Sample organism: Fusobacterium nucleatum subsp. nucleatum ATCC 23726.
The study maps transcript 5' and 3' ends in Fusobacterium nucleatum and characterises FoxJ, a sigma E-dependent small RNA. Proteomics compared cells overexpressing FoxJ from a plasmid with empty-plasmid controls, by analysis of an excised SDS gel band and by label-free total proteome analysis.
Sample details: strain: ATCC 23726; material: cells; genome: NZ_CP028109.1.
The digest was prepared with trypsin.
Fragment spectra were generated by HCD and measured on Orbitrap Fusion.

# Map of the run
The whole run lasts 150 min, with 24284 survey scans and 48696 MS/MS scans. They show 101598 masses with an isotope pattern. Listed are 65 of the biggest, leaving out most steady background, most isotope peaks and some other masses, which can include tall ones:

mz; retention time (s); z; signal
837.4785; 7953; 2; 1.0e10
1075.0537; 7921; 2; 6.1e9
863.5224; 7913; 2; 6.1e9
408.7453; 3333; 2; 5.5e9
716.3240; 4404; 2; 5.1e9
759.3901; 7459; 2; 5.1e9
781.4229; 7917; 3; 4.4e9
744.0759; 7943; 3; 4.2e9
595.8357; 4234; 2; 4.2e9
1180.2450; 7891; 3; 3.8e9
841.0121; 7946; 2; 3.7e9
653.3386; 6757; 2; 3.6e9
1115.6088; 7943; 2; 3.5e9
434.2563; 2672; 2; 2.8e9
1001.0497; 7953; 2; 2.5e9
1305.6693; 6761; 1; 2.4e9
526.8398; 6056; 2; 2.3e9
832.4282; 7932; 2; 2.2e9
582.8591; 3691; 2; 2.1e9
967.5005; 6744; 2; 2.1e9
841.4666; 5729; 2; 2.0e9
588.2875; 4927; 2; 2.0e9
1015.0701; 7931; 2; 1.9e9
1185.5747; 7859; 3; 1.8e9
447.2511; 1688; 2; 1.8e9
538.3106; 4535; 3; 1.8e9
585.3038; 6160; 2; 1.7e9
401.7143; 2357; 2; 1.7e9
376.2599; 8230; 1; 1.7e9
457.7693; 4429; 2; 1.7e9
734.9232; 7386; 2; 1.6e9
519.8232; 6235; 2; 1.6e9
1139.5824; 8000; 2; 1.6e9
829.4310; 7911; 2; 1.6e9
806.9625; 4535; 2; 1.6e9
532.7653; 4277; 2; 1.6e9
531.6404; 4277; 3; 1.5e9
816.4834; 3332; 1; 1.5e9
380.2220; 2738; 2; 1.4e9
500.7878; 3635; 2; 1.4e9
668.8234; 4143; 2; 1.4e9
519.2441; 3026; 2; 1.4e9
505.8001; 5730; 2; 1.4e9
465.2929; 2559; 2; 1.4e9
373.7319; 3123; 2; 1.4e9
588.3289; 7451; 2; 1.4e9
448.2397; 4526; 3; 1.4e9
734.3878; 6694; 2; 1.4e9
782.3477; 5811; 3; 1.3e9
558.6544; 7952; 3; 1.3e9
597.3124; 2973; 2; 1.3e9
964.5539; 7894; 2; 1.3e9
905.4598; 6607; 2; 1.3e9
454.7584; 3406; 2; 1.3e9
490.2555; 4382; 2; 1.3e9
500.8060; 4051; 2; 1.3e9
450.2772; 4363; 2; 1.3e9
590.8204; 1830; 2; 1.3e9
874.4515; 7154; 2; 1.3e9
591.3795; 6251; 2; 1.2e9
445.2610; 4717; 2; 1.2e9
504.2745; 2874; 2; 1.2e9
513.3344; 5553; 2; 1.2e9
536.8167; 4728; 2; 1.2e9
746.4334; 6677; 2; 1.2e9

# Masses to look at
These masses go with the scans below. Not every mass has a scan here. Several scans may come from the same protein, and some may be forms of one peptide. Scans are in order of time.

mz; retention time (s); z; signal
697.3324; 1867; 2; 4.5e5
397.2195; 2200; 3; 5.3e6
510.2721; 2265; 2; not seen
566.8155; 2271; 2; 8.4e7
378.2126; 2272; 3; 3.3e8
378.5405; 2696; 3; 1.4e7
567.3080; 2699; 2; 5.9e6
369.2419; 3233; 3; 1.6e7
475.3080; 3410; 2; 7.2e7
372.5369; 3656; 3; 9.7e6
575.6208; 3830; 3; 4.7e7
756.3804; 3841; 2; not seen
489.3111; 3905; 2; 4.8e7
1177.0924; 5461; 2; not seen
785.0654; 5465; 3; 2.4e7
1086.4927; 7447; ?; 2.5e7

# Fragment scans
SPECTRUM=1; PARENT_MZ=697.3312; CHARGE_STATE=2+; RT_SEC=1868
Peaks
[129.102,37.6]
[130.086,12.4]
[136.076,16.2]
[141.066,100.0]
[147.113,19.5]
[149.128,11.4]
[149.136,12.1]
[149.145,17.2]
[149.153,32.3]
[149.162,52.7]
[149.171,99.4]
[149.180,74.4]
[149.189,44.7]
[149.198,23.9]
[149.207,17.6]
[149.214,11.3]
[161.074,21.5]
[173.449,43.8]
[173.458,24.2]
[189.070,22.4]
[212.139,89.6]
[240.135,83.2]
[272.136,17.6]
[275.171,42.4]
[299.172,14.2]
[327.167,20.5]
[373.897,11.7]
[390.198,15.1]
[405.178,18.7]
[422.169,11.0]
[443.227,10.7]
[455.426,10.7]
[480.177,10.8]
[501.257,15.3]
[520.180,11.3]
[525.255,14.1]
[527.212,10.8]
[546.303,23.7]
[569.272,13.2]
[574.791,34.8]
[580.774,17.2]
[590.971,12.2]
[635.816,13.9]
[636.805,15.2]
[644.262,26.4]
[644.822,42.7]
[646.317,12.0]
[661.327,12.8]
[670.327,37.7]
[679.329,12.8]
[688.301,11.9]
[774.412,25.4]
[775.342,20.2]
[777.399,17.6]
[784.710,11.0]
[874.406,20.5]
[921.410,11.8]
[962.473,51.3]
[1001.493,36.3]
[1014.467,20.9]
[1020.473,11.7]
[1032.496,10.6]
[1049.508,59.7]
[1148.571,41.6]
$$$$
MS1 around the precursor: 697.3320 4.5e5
Match: unknown

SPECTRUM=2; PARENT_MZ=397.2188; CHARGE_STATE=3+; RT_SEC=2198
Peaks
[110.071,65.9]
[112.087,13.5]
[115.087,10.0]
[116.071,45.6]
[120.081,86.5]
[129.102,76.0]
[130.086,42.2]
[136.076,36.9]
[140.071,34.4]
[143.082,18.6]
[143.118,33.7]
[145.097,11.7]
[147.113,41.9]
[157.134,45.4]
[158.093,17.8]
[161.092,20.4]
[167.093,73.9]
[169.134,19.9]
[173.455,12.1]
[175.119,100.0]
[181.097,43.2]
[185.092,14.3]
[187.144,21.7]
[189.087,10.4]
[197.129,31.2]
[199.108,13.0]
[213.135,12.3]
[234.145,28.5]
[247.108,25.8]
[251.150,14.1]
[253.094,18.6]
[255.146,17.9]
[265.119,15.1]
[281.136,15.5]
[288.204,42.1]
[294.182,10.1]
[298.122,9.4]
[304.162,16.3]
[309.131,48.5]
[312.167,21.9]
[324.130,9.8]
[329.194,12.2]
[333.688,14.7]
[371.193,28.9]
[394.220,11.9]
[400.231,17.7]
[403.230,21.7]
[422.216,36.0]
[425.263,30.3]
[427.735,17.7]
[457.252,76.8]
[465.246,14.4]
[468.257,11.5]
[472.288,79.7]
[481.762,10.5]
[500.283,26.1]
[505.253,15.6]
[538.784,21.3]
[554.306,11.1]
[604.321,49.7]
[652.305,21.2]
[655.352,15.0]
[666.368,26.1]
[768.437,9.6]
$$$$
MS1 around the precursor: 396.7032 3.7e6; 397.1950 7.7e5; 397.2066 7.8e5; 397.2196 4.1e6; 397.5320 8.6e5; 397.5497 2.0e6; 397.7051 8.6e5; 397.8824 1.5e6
Match: INH[Carbamidomethyl]LTEHLR - 0.90
From: Small ribosomal subunit protein uS15 (rpsO, Q8RHN4)
Fragment annotation: 175.12 (y1); 288.20 (y2); 425.26 (y3); 213.14 (y3++); 554.31 (y4); 655.35 (y5); 768.44 (y6); 481.76 (y7++); 538.78 (y8++); 422.22 (b3); 158.09 (y1-NH3); 394.22 (a3); 110.07 (immonium H); 112.09 (immonium R-NH3)

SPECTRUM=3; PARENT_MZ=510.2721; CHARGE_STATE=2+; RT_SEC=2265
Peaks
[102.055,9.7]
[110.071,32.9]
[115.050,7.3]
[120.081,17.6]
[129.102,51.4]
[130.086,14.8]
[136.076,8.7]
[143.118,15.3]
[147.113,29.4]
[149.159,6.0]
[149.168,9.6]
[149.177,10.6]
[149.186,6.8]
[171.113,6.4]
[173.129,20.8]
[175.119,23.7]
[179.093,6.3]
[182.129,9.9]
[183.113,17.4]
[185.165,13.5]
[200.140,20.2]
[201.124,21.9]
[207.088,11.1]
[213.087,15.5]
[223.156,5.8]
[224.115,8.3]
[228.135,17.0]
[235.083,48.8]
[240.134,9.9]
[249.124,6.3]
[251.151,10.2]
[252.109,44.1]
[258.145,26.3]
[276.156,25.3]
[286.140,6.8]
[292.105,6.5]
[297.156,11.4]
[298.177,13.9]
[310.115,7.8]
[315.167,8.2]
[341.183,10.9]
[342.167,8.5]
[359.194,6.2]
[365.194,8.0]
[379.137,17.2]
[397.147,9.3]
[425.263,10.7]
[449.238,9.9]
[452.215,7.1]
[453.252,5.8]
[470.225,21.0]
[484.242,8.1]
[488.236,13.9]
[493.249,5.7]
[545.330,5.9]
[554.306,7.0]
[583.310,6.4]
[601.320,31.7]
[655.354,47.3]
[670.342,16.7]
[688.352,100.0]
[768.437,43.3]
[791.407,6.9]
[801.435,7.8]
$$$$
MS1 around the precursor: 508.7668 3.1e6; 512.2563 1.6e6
Compared with scan 2, the neutral mass is about 170.10 Da lighter. Recurring here: scan 2's y1, y3, y4, y5 and y6. Shifted by that mass: that scan's b3 to 252.11 (b2 here).
Match: NHLTEHLR - 0.99
From: Small ribosomal subunit protein uS15 (rpsO, Q8RHN4)
Fragment annotation: 175.12 (y1); 425.26 (y3); 554.31 (y4); 655.35 (y5); 768.44 (y6); 453.25 (y7++); 252.11 (b2); 365.19 (b3); 235.08 (b2-NH3); 224.12 (a2); 102.06 (immonium E); 110.07 (immonium H)

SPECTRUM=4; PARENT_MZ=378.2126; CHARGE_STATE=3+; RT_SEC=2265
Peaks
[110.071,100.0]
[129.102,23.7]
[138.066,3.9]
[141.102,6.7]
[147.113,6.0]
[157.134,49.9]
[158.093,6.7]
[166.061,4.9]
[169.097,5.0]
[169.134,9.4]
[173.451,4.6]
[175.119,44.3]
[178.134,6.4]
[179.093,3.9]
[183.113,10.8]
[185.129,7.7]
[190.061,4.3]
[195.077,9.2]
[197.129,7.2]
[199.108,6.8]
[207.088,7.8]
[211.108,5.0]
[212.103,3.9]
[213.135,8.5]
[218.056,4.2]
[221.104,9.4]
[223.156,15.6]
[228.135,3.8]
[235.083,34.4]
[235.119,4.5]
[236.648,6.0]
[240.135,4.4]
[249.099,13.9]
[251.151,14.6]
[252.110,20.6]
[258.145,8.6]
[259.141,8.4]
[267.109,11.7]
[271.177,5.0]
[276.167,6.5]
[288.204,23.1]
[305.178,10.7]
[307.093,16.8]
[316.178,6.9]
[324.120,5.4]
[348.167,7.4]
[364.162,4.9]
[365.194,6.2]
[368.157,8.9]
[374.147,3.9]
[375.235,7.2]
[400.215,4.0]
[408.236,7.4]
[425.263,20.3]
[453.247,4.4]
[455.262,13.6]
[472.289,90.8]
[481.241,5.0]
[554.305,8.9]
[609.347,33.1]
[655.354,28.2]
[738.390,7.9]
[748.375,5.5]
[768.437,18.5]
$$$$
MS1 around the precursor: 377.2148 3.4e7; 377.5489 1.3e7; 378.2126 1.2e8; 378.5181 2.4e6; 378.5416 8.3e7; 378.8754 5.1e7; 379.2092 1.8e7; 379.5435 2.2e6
Against scan 2, the neutral mass is about 57.02 Da lighter. Recurring here: scan 2's y1, y2, y3, y3++, y4, y5 and y6. Shifted by that mass, divided by the ion's charge: that scan's b3 to 365.19, y7++ to 453.25.
Match: INHLTEHLR - 0.99
From: Small ribosomal subunit protein uS15 (rpsO, Q8RHN4)
Fragment annotation: 175.12 (y1); 288.20 (y2); 425.26 (y3); 213.14 (y3++); 554.31 (y4); 655.35 (y5); 768.44 (y6); 453.25 (y7++); 228.14 (b2); 365.19 (b3); 158.09 (y1-NH3); 271.18 (y2-NH3); 408.24 (y3-NH3); 211.11 (b2-NH3); 348.17 (b3-NH3); 368.16 (int TEH); 481.24 (int HLTE); 110.07 (immonium H)
Probable second peptide in the scan: ALNPEHPVTR [z=3] - 185.13 (b2); 276.17 (y2); 375.24 (y3); 472.29 (y4); 609.35 (y5); 738.39 (y6)

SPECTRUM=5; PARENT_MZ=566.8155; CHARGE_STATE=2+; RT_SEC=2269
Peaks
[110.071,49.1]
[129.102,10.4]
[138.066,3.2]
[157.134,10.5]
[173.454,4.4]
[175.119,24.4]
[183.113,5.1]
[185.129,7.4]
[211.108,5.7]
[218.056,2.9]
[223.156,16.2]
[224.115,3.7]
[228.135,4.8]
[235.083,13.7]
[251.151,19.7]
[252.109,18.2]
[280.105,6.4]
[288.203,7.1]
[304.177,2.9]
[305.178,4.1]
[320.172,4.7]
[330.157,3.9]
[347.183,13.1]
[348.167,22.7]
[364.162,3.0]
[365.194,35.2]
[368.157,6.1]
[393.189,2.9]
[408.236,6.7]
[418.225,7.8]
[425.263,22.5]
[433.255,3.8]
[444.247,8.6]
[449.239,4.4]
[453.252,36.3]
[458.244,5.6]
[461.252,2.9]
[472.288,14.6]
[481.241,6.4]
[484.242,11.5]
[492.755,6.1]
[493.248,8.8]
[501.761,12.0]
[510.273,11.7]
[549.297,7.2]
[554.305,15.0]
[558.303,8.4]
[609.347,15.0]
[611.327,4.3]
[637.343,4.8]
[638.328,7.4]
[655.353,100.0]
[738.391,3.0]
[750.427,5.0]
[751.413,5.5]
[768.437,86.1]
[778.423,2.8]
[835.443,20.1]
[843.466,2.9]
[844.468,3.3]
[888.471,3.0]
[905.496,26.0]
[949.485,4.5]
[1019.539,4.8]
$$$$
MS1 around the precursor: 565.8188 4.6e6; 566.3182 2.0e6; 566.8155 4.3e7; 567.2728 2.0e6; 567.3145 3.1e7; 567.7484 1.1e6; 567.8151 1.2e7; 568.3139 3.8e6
The same neutral mass as scan 4, at another charge and at about the same time. The peaks in common include scan 4's b3, y1, y2, y3, y4, y5, y6 and y7++.
Match: INHLTEHLR - 0.99
From: Small ribosomal subunit protein uS15 (rpsO, Q8RHN4)
Fragment annotation: 175.12 (y1); 288.20 (y2); 425.26 (y3); 554.31 (y4); 655.35 (y5); 768.44 (y6); 905.50 (y7); 453.25 (y7++); 1019.54 (y8); 510.27 (y8++); 228.14 (b2); 365.19 (b3); 408.24 (y3-NH3); 637.34 (y5-H2O); 638.33 (y5-NH3); 750.43 (y6-H2O); 751.41 (y6-NH3); 888.47 (y7-NH3); 444.25 (y7-H2O++); 501.76 (y8-NH3++); 211.11 (b2-NH3); 347.18 (b3-H2O); 348.17 (b3-NH3); 461.25 (b4-NH3); 558.30 (p-NH3++); 223.16 (int HL-CO); 224.12 (int NH-CO); 251.15 (int HL); 252.11 (int NH); 368.16 (int TEH); 481.24 (int HLTE); 110.07 (immonium H)

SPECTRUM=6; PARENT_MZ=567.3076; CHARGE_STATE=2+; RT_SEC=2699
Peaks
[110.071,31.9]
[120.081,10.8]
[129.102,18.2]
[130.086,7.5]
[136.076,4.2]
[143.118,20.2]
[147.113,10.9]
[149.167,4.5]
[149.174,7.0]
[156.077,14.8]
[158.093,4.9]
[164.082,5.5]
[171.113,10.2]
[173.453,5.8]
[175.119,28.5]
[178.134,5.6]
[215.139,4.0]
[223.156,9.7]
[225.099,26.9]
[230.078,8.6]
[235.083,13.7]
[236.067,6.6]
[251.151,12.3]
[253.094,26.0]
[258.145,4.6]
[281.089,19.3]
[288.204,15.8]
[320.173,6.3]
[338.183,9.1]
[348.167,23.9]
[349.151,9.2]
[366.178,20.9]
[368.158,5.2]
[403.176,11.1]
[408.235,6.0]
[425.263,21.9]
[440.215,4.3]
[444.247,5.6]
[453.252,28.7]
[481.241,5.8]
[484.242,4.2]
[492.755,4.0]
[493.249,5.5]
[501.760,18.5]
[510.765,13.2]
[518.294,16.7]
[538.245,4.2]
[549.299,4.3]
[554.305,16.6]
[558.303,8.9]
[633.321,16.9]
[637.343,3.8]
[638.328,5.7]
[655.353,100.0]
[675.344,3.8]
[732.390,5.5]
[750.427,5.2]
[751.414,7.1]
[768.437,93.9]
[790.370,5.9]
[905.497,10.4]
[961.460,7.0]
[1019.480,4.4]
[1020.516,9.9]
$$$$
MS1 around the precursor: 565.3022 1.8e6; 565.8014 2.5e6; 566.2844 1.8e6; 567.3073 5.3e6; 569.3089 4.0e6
Compared with scan 5, this peptide measures about 0.98 Da heavier. The peaks in common include scan 5's y1, y2, y3, y4, y5, y6, y7 and y7++. Shifted by that mass, divided by the ion's charge: that scan's b3 to 366.18, y8 to 1020.52, y8++ to 510.77.
Match: IN[Deamidated]HLTEHLR - 0.99
From: Small ribosomal subunit protein uS15 (rpsO, Q8RHN4)
Fragment annotation: 175.12 (y1); 288.20 (y2); 425.26 (y3); 554.31 (y4); 655.35 (y5); 768.44 (y6); 905.50 (y7); 453.25 (y7++); 1020.52 (y8); 510.77 (y8++); 366.18 (b3); 158.09 (y1-NH3); 408.24 (y3-NH3); 637.34 (y5-H2O); 638.33 (y5-NH3); 750.43 (y6-H2O); 751.41 (y6-NH3); 444.25 (y7-H2O++); 501.76 (y8-H2O++); 348.17 (b3-H2O); 349.15 (b3-NH3); 338.18 (a3); 558.30 (p-H2O++); 215.14 (int LT); 223.16 (int HL-CO); 225.10 (int N[Deamidated]H-CO); 251.15 (int HL); 253.09 (int N[Deamidated]H); 368.16 (int TEH); 481.24 (int HLTE); 110.07 (immonium H)

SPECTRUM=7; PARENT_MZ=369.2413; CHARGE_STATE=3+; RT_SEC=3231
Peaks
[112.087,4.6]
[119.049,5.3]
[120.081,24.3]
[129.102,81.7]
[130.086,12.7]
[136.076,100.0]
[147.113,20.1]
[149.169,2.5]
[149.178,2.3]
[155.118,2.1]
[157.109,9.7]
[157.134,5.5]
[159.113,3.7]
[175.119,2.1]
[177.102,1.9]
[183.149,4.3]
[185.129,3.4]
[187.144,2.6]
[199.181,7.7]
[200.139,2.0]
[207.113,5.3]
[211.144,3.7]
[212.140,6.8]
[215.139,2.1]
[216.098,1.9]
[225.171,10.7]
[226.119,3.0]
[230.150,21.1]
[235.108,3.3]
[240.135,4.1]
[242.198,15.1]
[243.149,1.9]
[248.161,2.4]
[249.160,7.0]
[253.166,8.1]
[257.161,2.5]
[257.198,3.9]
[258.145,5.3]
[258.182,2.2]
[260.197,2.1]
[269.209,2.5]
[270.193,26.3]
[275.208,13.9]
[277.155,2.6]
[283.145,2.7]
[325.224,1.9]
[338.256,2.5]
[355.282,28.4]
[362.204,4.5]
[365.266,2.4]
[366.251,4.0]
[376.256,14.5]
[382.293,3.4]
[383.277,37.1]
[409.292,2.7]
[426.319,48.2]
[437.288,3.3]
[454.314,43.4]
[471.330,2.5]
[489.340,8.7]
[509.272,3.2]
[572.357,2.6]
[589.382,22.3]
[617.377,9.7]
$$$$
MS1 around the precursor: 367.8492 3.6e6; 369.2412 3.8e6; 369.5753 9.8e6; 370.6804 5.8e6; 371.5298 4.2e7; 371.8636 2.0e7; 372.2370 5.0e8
Match: RLLAYLTKK - 0.99
From: Small ribosomal subunit protein uS15 (rpsO, Q8RHN4)
Fragment annotation: 147.11 (y1); 275.21 (y2); 376.26 (y3); 489.34 (y4); 270.19 (b2); 383.28 (b3); 454.31 (b4); 617.38 (b5); 129.10 (y1-H2O); 130.09 (y1-NH3); 257.20 (y2-H2O); 258.18 (y2-NH3); 471.33 (y4-H2O); 253.17 (b2-NH3); 365.27 (b3-H2O); 366.25 (b3-NH3); 437.29 (b4-NH3); 242.20 (a2); 355.28 (a3); 426.32 (a4); 589.38 (a5); 157.13 (int LA-CO); 185.13 (int LA); 187.14 (int LT-CO); 207.11 (int AY-CO); 212.14 (int TK-H2O); 215.14 (int LT); 230.15 (int TK); 235.11 (int AY); 249.16 (int YL-CO); 277.16 (int YL); 112.09 (immonium R-NH3); 136.08 (immonium Y)

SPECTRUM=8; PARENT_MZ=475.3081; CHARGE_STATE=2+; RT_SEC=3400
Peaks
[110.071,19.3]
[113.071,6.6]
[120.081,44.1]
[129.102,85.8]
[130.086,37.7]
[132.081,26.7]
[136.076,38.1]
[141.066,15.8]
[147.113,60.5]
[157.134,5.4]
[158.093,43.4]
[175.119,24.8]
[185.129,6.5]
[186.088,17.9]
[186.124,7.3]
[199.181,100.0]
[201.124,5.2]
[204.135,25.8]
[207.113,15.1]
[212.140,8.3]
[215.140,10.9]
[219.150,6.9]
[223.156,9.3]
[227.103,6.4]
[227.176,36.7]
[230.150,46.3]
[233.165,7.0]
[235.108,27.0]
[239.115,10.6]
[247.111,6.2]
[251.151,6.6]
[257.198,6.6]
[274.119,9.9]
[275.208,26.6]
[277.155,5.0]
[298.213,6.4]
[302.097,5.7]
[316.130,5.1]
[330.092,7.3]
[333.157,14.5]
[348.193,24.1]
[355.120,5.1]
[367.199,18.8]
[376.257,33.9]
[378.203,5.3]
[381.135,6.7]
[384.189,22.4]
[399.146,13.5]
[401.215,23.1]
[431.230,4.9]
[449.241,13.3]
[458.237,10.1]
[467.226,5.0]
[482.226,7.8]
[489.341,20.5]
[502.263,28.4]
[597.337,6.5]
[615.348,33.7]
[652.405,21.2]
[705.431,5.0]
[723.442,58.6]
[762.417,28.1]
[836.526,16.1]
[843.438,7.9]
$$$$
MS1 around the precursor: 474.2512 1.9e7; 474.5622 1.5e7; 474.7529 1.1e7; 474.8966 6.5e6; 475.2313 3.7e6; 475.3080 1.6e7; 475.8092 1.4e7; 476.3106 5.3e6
Relative to scan 7, the neutral mass is about 156.10 Da lighter. Shared peaks include that scan's y1, y2, y3 and y4. Moved by the same mass: scan 7's b3 to 227.18 (b2 here), b4 to 298.21 (b3 here).
Match: LLAYLTKK - 0.99
From: Small ribosomal subunit protein uS15 (rpsO, Q8RHN4)
Fragment annotation: 147.11 (y1); 275.21 (y2); 376.26 (y3); 489.34 (y4); 652.41 (y5); 723.44 (y6); 836.53 (y7); 227.18 (b2); 298.21 (b3); 129.10 (y1-H2O); 130.09 (y1-NH3); 257.20 (y2-H2O); 705.43 (y6-H2O); 199.18 (a2); 348.19 (int LAY); 378.20 (int YLT); 449.24 (int AYLT); 136.08 (immonium Y)

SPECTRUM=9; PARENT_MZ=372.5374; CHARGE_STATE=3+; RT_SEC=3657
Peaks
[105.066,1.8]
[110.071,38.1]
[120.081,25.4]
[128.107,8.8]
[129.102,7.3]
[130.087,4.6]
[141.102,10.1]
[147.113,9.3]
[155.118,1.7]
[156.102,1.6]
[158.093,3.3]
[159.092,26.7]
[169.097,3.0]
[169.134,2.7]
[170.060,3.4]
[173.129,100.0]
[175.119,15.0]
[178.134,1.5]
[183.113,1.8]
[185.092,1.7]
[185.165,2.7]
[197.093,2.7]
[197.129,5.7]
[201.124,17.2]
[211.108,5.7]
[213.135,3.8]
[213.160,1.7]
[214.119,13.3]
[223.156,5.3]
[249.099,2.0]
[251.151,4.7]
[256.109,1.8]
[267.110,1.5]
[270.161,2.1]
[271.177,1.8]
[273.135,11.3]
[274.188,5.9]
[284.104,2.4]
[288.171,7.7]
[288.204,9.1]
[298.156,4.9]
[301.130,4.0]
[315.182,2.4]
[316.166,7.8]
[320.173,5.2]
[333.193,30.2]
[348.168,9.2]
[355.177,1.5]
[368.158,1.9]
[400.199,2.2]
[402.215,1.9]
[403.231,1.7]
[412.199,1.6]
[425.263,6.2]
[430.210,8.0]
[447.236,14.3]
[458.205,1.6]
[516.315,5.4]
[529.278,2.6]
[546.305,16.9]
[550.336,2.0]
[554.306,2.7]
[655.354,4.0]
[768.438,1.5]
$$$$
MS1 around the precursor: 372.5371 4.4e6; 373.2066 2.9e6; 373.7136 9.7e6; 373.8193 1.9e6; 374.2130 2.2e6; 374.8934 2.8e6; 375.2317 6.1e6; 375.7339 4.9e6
Relative to scan 4, the neutral mass is about 17.03 Da lighter. Shared peaks include scan 4's y1, y2, y3, y3++, y4, y5 and y6. Moved by the same mass: scan 4's b2 to 211.11, b3 to 348.17.
Match: IN[Ammonia-loss]HLTEHLR - 0.70
From: Small ribosomal subunit protein uS15 (rpsO, Q8RHN4), if the peptide is right
Fragment annotation: 175.12 (y1); 288.20 (y2); 425.26 (y3); 213.14 (y3++); 554.31 (y4); 655.35 (y5); 768.44 (y6); 211.11 (b2); 348.17 (b3); 158.09 (y1-NH3); 271.18 (y2-NH3); 183.11 (a2); 320.17 (a3); 368.16 (int TEH); 110.07 (immonium H)

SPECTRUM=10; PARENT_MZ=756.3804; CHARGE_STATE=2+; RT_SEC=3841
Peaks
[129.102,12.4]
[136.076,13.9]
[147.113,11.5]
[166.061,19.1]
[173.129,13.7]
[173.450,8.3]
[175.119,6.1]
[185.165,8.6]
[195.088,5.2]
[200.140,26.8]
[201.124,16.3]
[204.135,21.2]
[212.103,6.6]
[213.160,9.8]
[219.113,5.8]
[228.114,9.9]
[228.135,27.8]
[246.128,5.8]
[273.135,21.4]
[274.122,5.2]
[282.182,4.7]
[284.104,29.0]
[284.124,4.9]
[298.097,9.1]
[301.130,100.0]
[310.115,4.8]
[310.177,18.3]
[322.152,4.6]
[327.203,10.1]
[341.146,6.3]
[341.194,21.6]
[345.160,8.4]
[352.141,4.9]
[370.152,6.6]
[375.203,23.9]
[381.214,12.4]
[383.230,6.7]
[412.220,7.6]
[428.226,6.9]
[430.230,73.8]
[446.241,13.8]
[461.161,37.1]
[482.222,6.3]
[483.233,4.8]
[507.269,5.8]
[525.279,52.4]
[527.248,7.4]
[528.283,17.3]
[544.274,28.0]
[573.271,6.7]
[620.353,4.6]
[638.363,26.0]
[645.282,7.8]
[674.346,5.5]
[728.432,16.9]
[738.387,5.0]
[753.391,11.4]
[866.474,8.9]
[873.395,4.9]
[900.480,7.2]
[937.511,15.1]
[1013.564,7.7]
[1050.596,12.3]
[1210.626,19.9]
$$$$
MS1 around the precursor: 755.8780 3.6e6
Match: not identified
A peptide near this m/z would explain some peaks: YHC[Carbamidomethyl]LAIDLPSHGK [z=2] - 147.11 (y1); 204.14 (y2); 301.13 (b2); 341.19 (y3); 428.23 (y4); 461.16 (b3); 525.28 (y5); 638.36 (y6); 645.28 (b5); 753.39 (y7); 866.47 (y8); 873.40 (b7); 937.51 (y9); 1050.60 (y10); 1210.63 (y11)

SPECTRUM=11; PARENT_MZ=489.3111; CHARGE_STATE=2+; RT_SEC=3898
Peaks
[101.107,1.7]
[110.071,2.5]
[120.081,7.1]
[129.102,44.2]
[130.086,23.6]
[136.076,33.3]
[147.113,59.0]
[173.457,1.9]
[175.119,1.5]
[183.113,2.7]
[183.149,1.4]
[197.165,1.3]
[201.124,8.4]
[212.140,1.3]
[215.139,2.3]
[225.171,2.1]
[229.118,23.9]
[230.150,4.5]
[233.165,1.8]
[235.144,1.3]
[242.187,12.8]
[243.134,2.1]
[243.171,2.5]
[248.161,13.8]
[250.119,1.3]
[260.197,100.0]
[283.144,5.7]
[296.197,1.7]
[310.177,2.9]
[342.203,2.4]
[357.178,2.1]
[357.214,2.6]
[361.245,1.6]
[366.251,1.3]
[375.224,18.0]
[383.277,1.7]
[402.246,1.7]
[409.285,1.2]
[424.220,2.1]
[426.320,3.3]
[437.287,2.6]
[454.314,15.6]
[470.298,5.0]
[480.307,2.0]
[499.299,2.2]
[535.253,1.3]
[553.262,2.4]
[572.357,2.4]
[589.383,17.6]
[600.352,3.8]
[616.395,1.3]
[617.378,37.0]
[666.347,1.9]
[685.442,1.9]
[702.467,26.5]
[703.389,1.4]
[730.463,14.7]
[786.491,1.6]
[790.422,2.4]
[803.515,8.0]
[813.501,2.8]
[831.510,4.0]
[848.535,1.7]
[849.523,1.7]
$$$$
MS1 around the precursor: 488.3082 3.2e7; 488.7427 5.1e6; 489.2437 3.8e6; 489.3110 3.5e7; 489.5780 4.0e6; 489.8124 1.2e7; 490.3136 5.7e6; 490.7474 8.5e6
Against scan 7, the neutral mass is about 128.09 Da lighter. The peaks in common include scan 7's b3, b4, b5 and y1. Moved by the same mass: that scan's y3 to 248.16 (y2 here), y4 to 361.25 (y3 here).
Match: RLLAYLTK - 0.99
From: Small ribosomal subunit protein uS15 (rpsO, Q8RHN4)
Fragment annotation: 147.11 (y1); 248.16 (y2); 361.25 (y3); 383.28 (b3); 454.31 (b4); 617.38 (b5); 730.46 (b6); 831.51 (b7); 129.10 (y1-H2O); 130.09 (y1-NH3); 230.15 (y2-H2O); 366.25 (b3-NH3); 437.29 (b4-NH3); 600.35 (b5-NH3); 813.50 (b7-H2O); 426.32 (a4); 589.38 (a5); 702.47 (a6); 803.52 (a7); 480.31 (p-H2O++); 215.14 (int LT); 101.11 (immonium K); 136.08 (immonium Y)
Probable second peptide in the scan: VYYNHSGFPGGIR [z=3] - 175.12 (y1); 402.25 (y4); 499.30 (y5); 703.39 (y7); 790.42 (y8)

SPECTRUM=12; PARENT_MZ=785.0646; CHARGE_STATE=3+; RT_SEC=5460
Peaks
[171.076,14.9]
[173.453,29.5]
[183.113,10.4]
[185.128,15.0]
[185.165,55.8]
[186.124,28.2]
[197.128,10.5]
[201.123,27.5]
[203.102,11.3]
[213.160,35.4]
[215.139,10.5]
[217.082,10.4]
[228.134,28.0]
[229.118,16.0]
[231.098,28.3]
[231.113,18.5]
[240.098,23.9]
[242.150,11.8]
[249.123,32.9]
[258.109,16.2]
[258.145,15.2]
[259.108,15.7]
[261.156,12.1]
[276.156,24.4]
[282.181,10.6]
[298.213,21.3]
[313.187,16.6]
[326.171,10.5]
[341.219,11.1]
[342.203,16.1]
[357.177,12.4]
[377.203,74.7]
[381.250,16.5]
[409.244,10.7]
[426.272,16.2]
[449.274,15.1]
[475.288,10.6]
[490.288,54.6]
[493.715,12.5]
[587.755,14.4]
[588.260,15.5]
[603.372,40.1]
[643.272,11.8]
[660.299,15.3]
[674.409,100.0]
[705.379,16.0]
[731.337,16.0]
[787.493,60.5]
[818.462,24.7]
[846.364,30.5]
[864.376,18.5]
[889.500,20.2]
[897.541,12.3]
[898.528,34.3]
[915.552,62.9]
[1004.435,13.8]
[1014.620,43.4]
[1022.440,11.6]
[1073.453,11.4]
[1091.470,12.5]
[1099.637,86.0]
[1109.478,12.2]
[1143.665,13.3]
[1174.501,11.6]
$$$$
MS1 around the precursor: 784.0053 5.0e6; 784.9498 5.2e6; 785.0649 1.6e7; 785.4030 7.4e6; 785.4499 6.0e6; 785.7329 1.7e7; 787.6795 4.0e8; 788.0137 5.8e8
Match: EFGKSEADTGSTEVQIALLTEK - 0.99
From: Small ribosomal subunit protein uS15 (rpsO, Q8RHN4)
Fragment annotation: 276.16 (y2); 377.20 (y3); 490.29 (y4); 603.37 (y5); 674.41 (y6); 787.49 (y7); 915.55 (y8); 1014.62 (y9); 1143.67 (y10); 864.38 (b8); 1022.44 (b10); 1109.48 (b11); 258.15 (y2-H2O); 897.54 (y8-H2O); 898.53 (y8-NH3); 449.27 (y8-H2O++); 259.11 (b2-H2O); 660.30 (b6-H2O); 731.34 (b7-H2O); 846.36 (b8-H2O); 1004.44 (b10-H2O); 1091.47 (b11-H2O); 249.12 (a2); 185.13 (int IA); 186.12 (int GK); 197.13 (int LT-H2O); 201.12 (int EV-CO); 203.10 (int TE-CO); 215.14 (int LT); 217.08 (int SE); 228.13 (int VQ); 229.12 (int EV); 231.10 (int TE); 242.15 (int QI); 298.21 (int IAL); 313.19 (int QIA); 341.22 (int VQI); 357.18 (int EVQ); 426.27 (int QIAL)

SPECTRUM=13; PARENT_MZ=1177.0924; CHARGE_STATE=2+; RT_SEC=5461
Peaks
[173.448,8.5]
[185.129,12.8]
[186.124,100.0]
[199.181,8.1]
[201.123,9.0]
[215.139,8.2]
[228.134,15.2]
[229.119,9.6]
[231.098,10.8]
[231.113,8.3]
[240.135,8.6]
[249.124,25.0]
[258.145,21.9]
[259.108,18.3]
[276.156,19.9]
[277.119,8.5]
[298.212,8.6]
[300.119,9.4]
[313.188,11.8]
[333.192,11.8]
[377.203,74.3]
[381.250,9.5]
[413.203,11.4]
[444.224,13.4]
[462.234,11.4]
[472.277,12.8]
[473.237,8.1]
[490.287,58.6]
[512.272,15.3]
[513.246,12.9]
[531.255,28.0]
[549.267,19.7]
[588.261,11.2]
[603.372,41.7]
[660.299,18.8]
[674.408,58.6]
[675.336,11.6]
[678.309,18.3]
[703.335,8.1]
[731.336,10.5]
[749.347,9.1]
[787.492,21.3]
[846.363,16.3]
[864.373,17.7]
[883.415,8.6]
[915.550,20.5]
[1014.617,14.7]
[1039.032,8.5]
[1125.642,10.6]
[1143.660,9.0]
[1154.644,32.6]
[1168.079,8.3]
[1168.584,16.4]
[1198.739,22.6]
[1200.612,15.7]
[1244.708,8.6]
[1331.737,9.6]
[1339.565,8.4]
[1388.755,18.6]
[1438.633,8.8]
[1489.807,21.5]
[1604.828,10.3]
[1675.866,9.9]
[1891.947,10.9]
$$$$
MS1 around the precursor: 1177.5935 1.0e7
The same neutral mass as scan 12, at another charge and at about the same time. Recurring here: scan 12's y3, y4, y5, y6, y7, y8, y9 and y10.
Match: EFGKSEADTGSTEVQIALLTEK - 0.99
From: Small ribosomal subunit protein uS15 (rpsO, Q8RHN4)
Fragment annotation: 276.16 (y2); 377.20 (y3); 490.29 (y4); 603.37 (y5); 674.41 (y6); 787.49 (y7); 915.55 (y8); 1014.62 (y9); 1143.66 (y10); 1244.71 (y11); 1331.74 (y12); 1388.76 (y13); 1489.81 (y14); 1604.83 (y15); 1675.87 (y16); 1891.95 (y18); 1039.03 (y20++); 277.12 (b2); 462.23 (b4); 549.27 (b5); 678.31 (b6); 749.35 (b7); 864.37 (b8); 1339.57 (b13); 1438.63 (b14); 258.15 (y2-H2O); 472.28 (y4-H2O); 1125.64 (y10-H2O); 259.11 (b2-H2O); 444.22 (b4-H2O); 531.26 (b5-H2O); 660.30 (b6-H2O); 731.34 (b7-H2O); 846.36 (b8-H2O); 249.12 (a2); 1168.08 (p-H2O++); 1168.58 (p-NH3++); 185.13 (int IA); 186.12 (int GK); 201.12 (int EV-CO); 215.14 (int LT); 228.13 (int VQ); 229.12 (int EV); 231.10 (int TE); 298.21 (int IAL); 313.19 (int QIA); 333.19 (int FGK)

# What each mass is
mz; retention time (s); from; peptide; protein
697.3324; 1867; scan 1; unknown; -
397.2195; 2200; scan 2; INH[Carbamidomethyl]LTEHLR; rpsO
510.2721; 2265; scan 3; NHLTEHLR; rpsO
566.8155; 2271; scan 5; INHLTEHLR; rpsO
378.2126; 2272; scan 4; INHLTEHLR; rpsO
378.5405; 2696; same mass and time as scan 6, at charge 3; IN[Deamidated]HLTEHLR; rpsO
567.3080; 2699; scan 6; IN[Deamidated]HLTEHLR; rpsO
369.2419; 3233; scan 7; RLLAYLTKK; rpsO
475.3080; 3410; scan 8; LLAYLTKK; rpsO
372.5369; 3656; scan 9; IN[Ammonia-loss]HLTEHLR (uncertain); rpsO, if the peptide is right
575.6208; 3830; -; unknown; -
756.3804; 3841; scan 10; unknown; -
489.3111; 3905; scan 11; RLLAYLTK; rpsO
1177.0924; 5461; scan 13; EFGKSEADTGSTEVQIALLTEK; rpsO
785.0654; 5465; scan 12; EFGKSEADTGSTEVQIALLTEK; rpsO
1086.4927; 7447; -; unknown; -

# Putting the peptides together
- Scans 2, 3, 4, 5, 6, 7, 8, 11, 12 and 13: 6 peptides of Small ribosomal subunit protein uS15 (rpsO, Q8RHN4). These scans cover residues 10-40 and 61-69 of its 85 residues. Scan 9 may belong here too.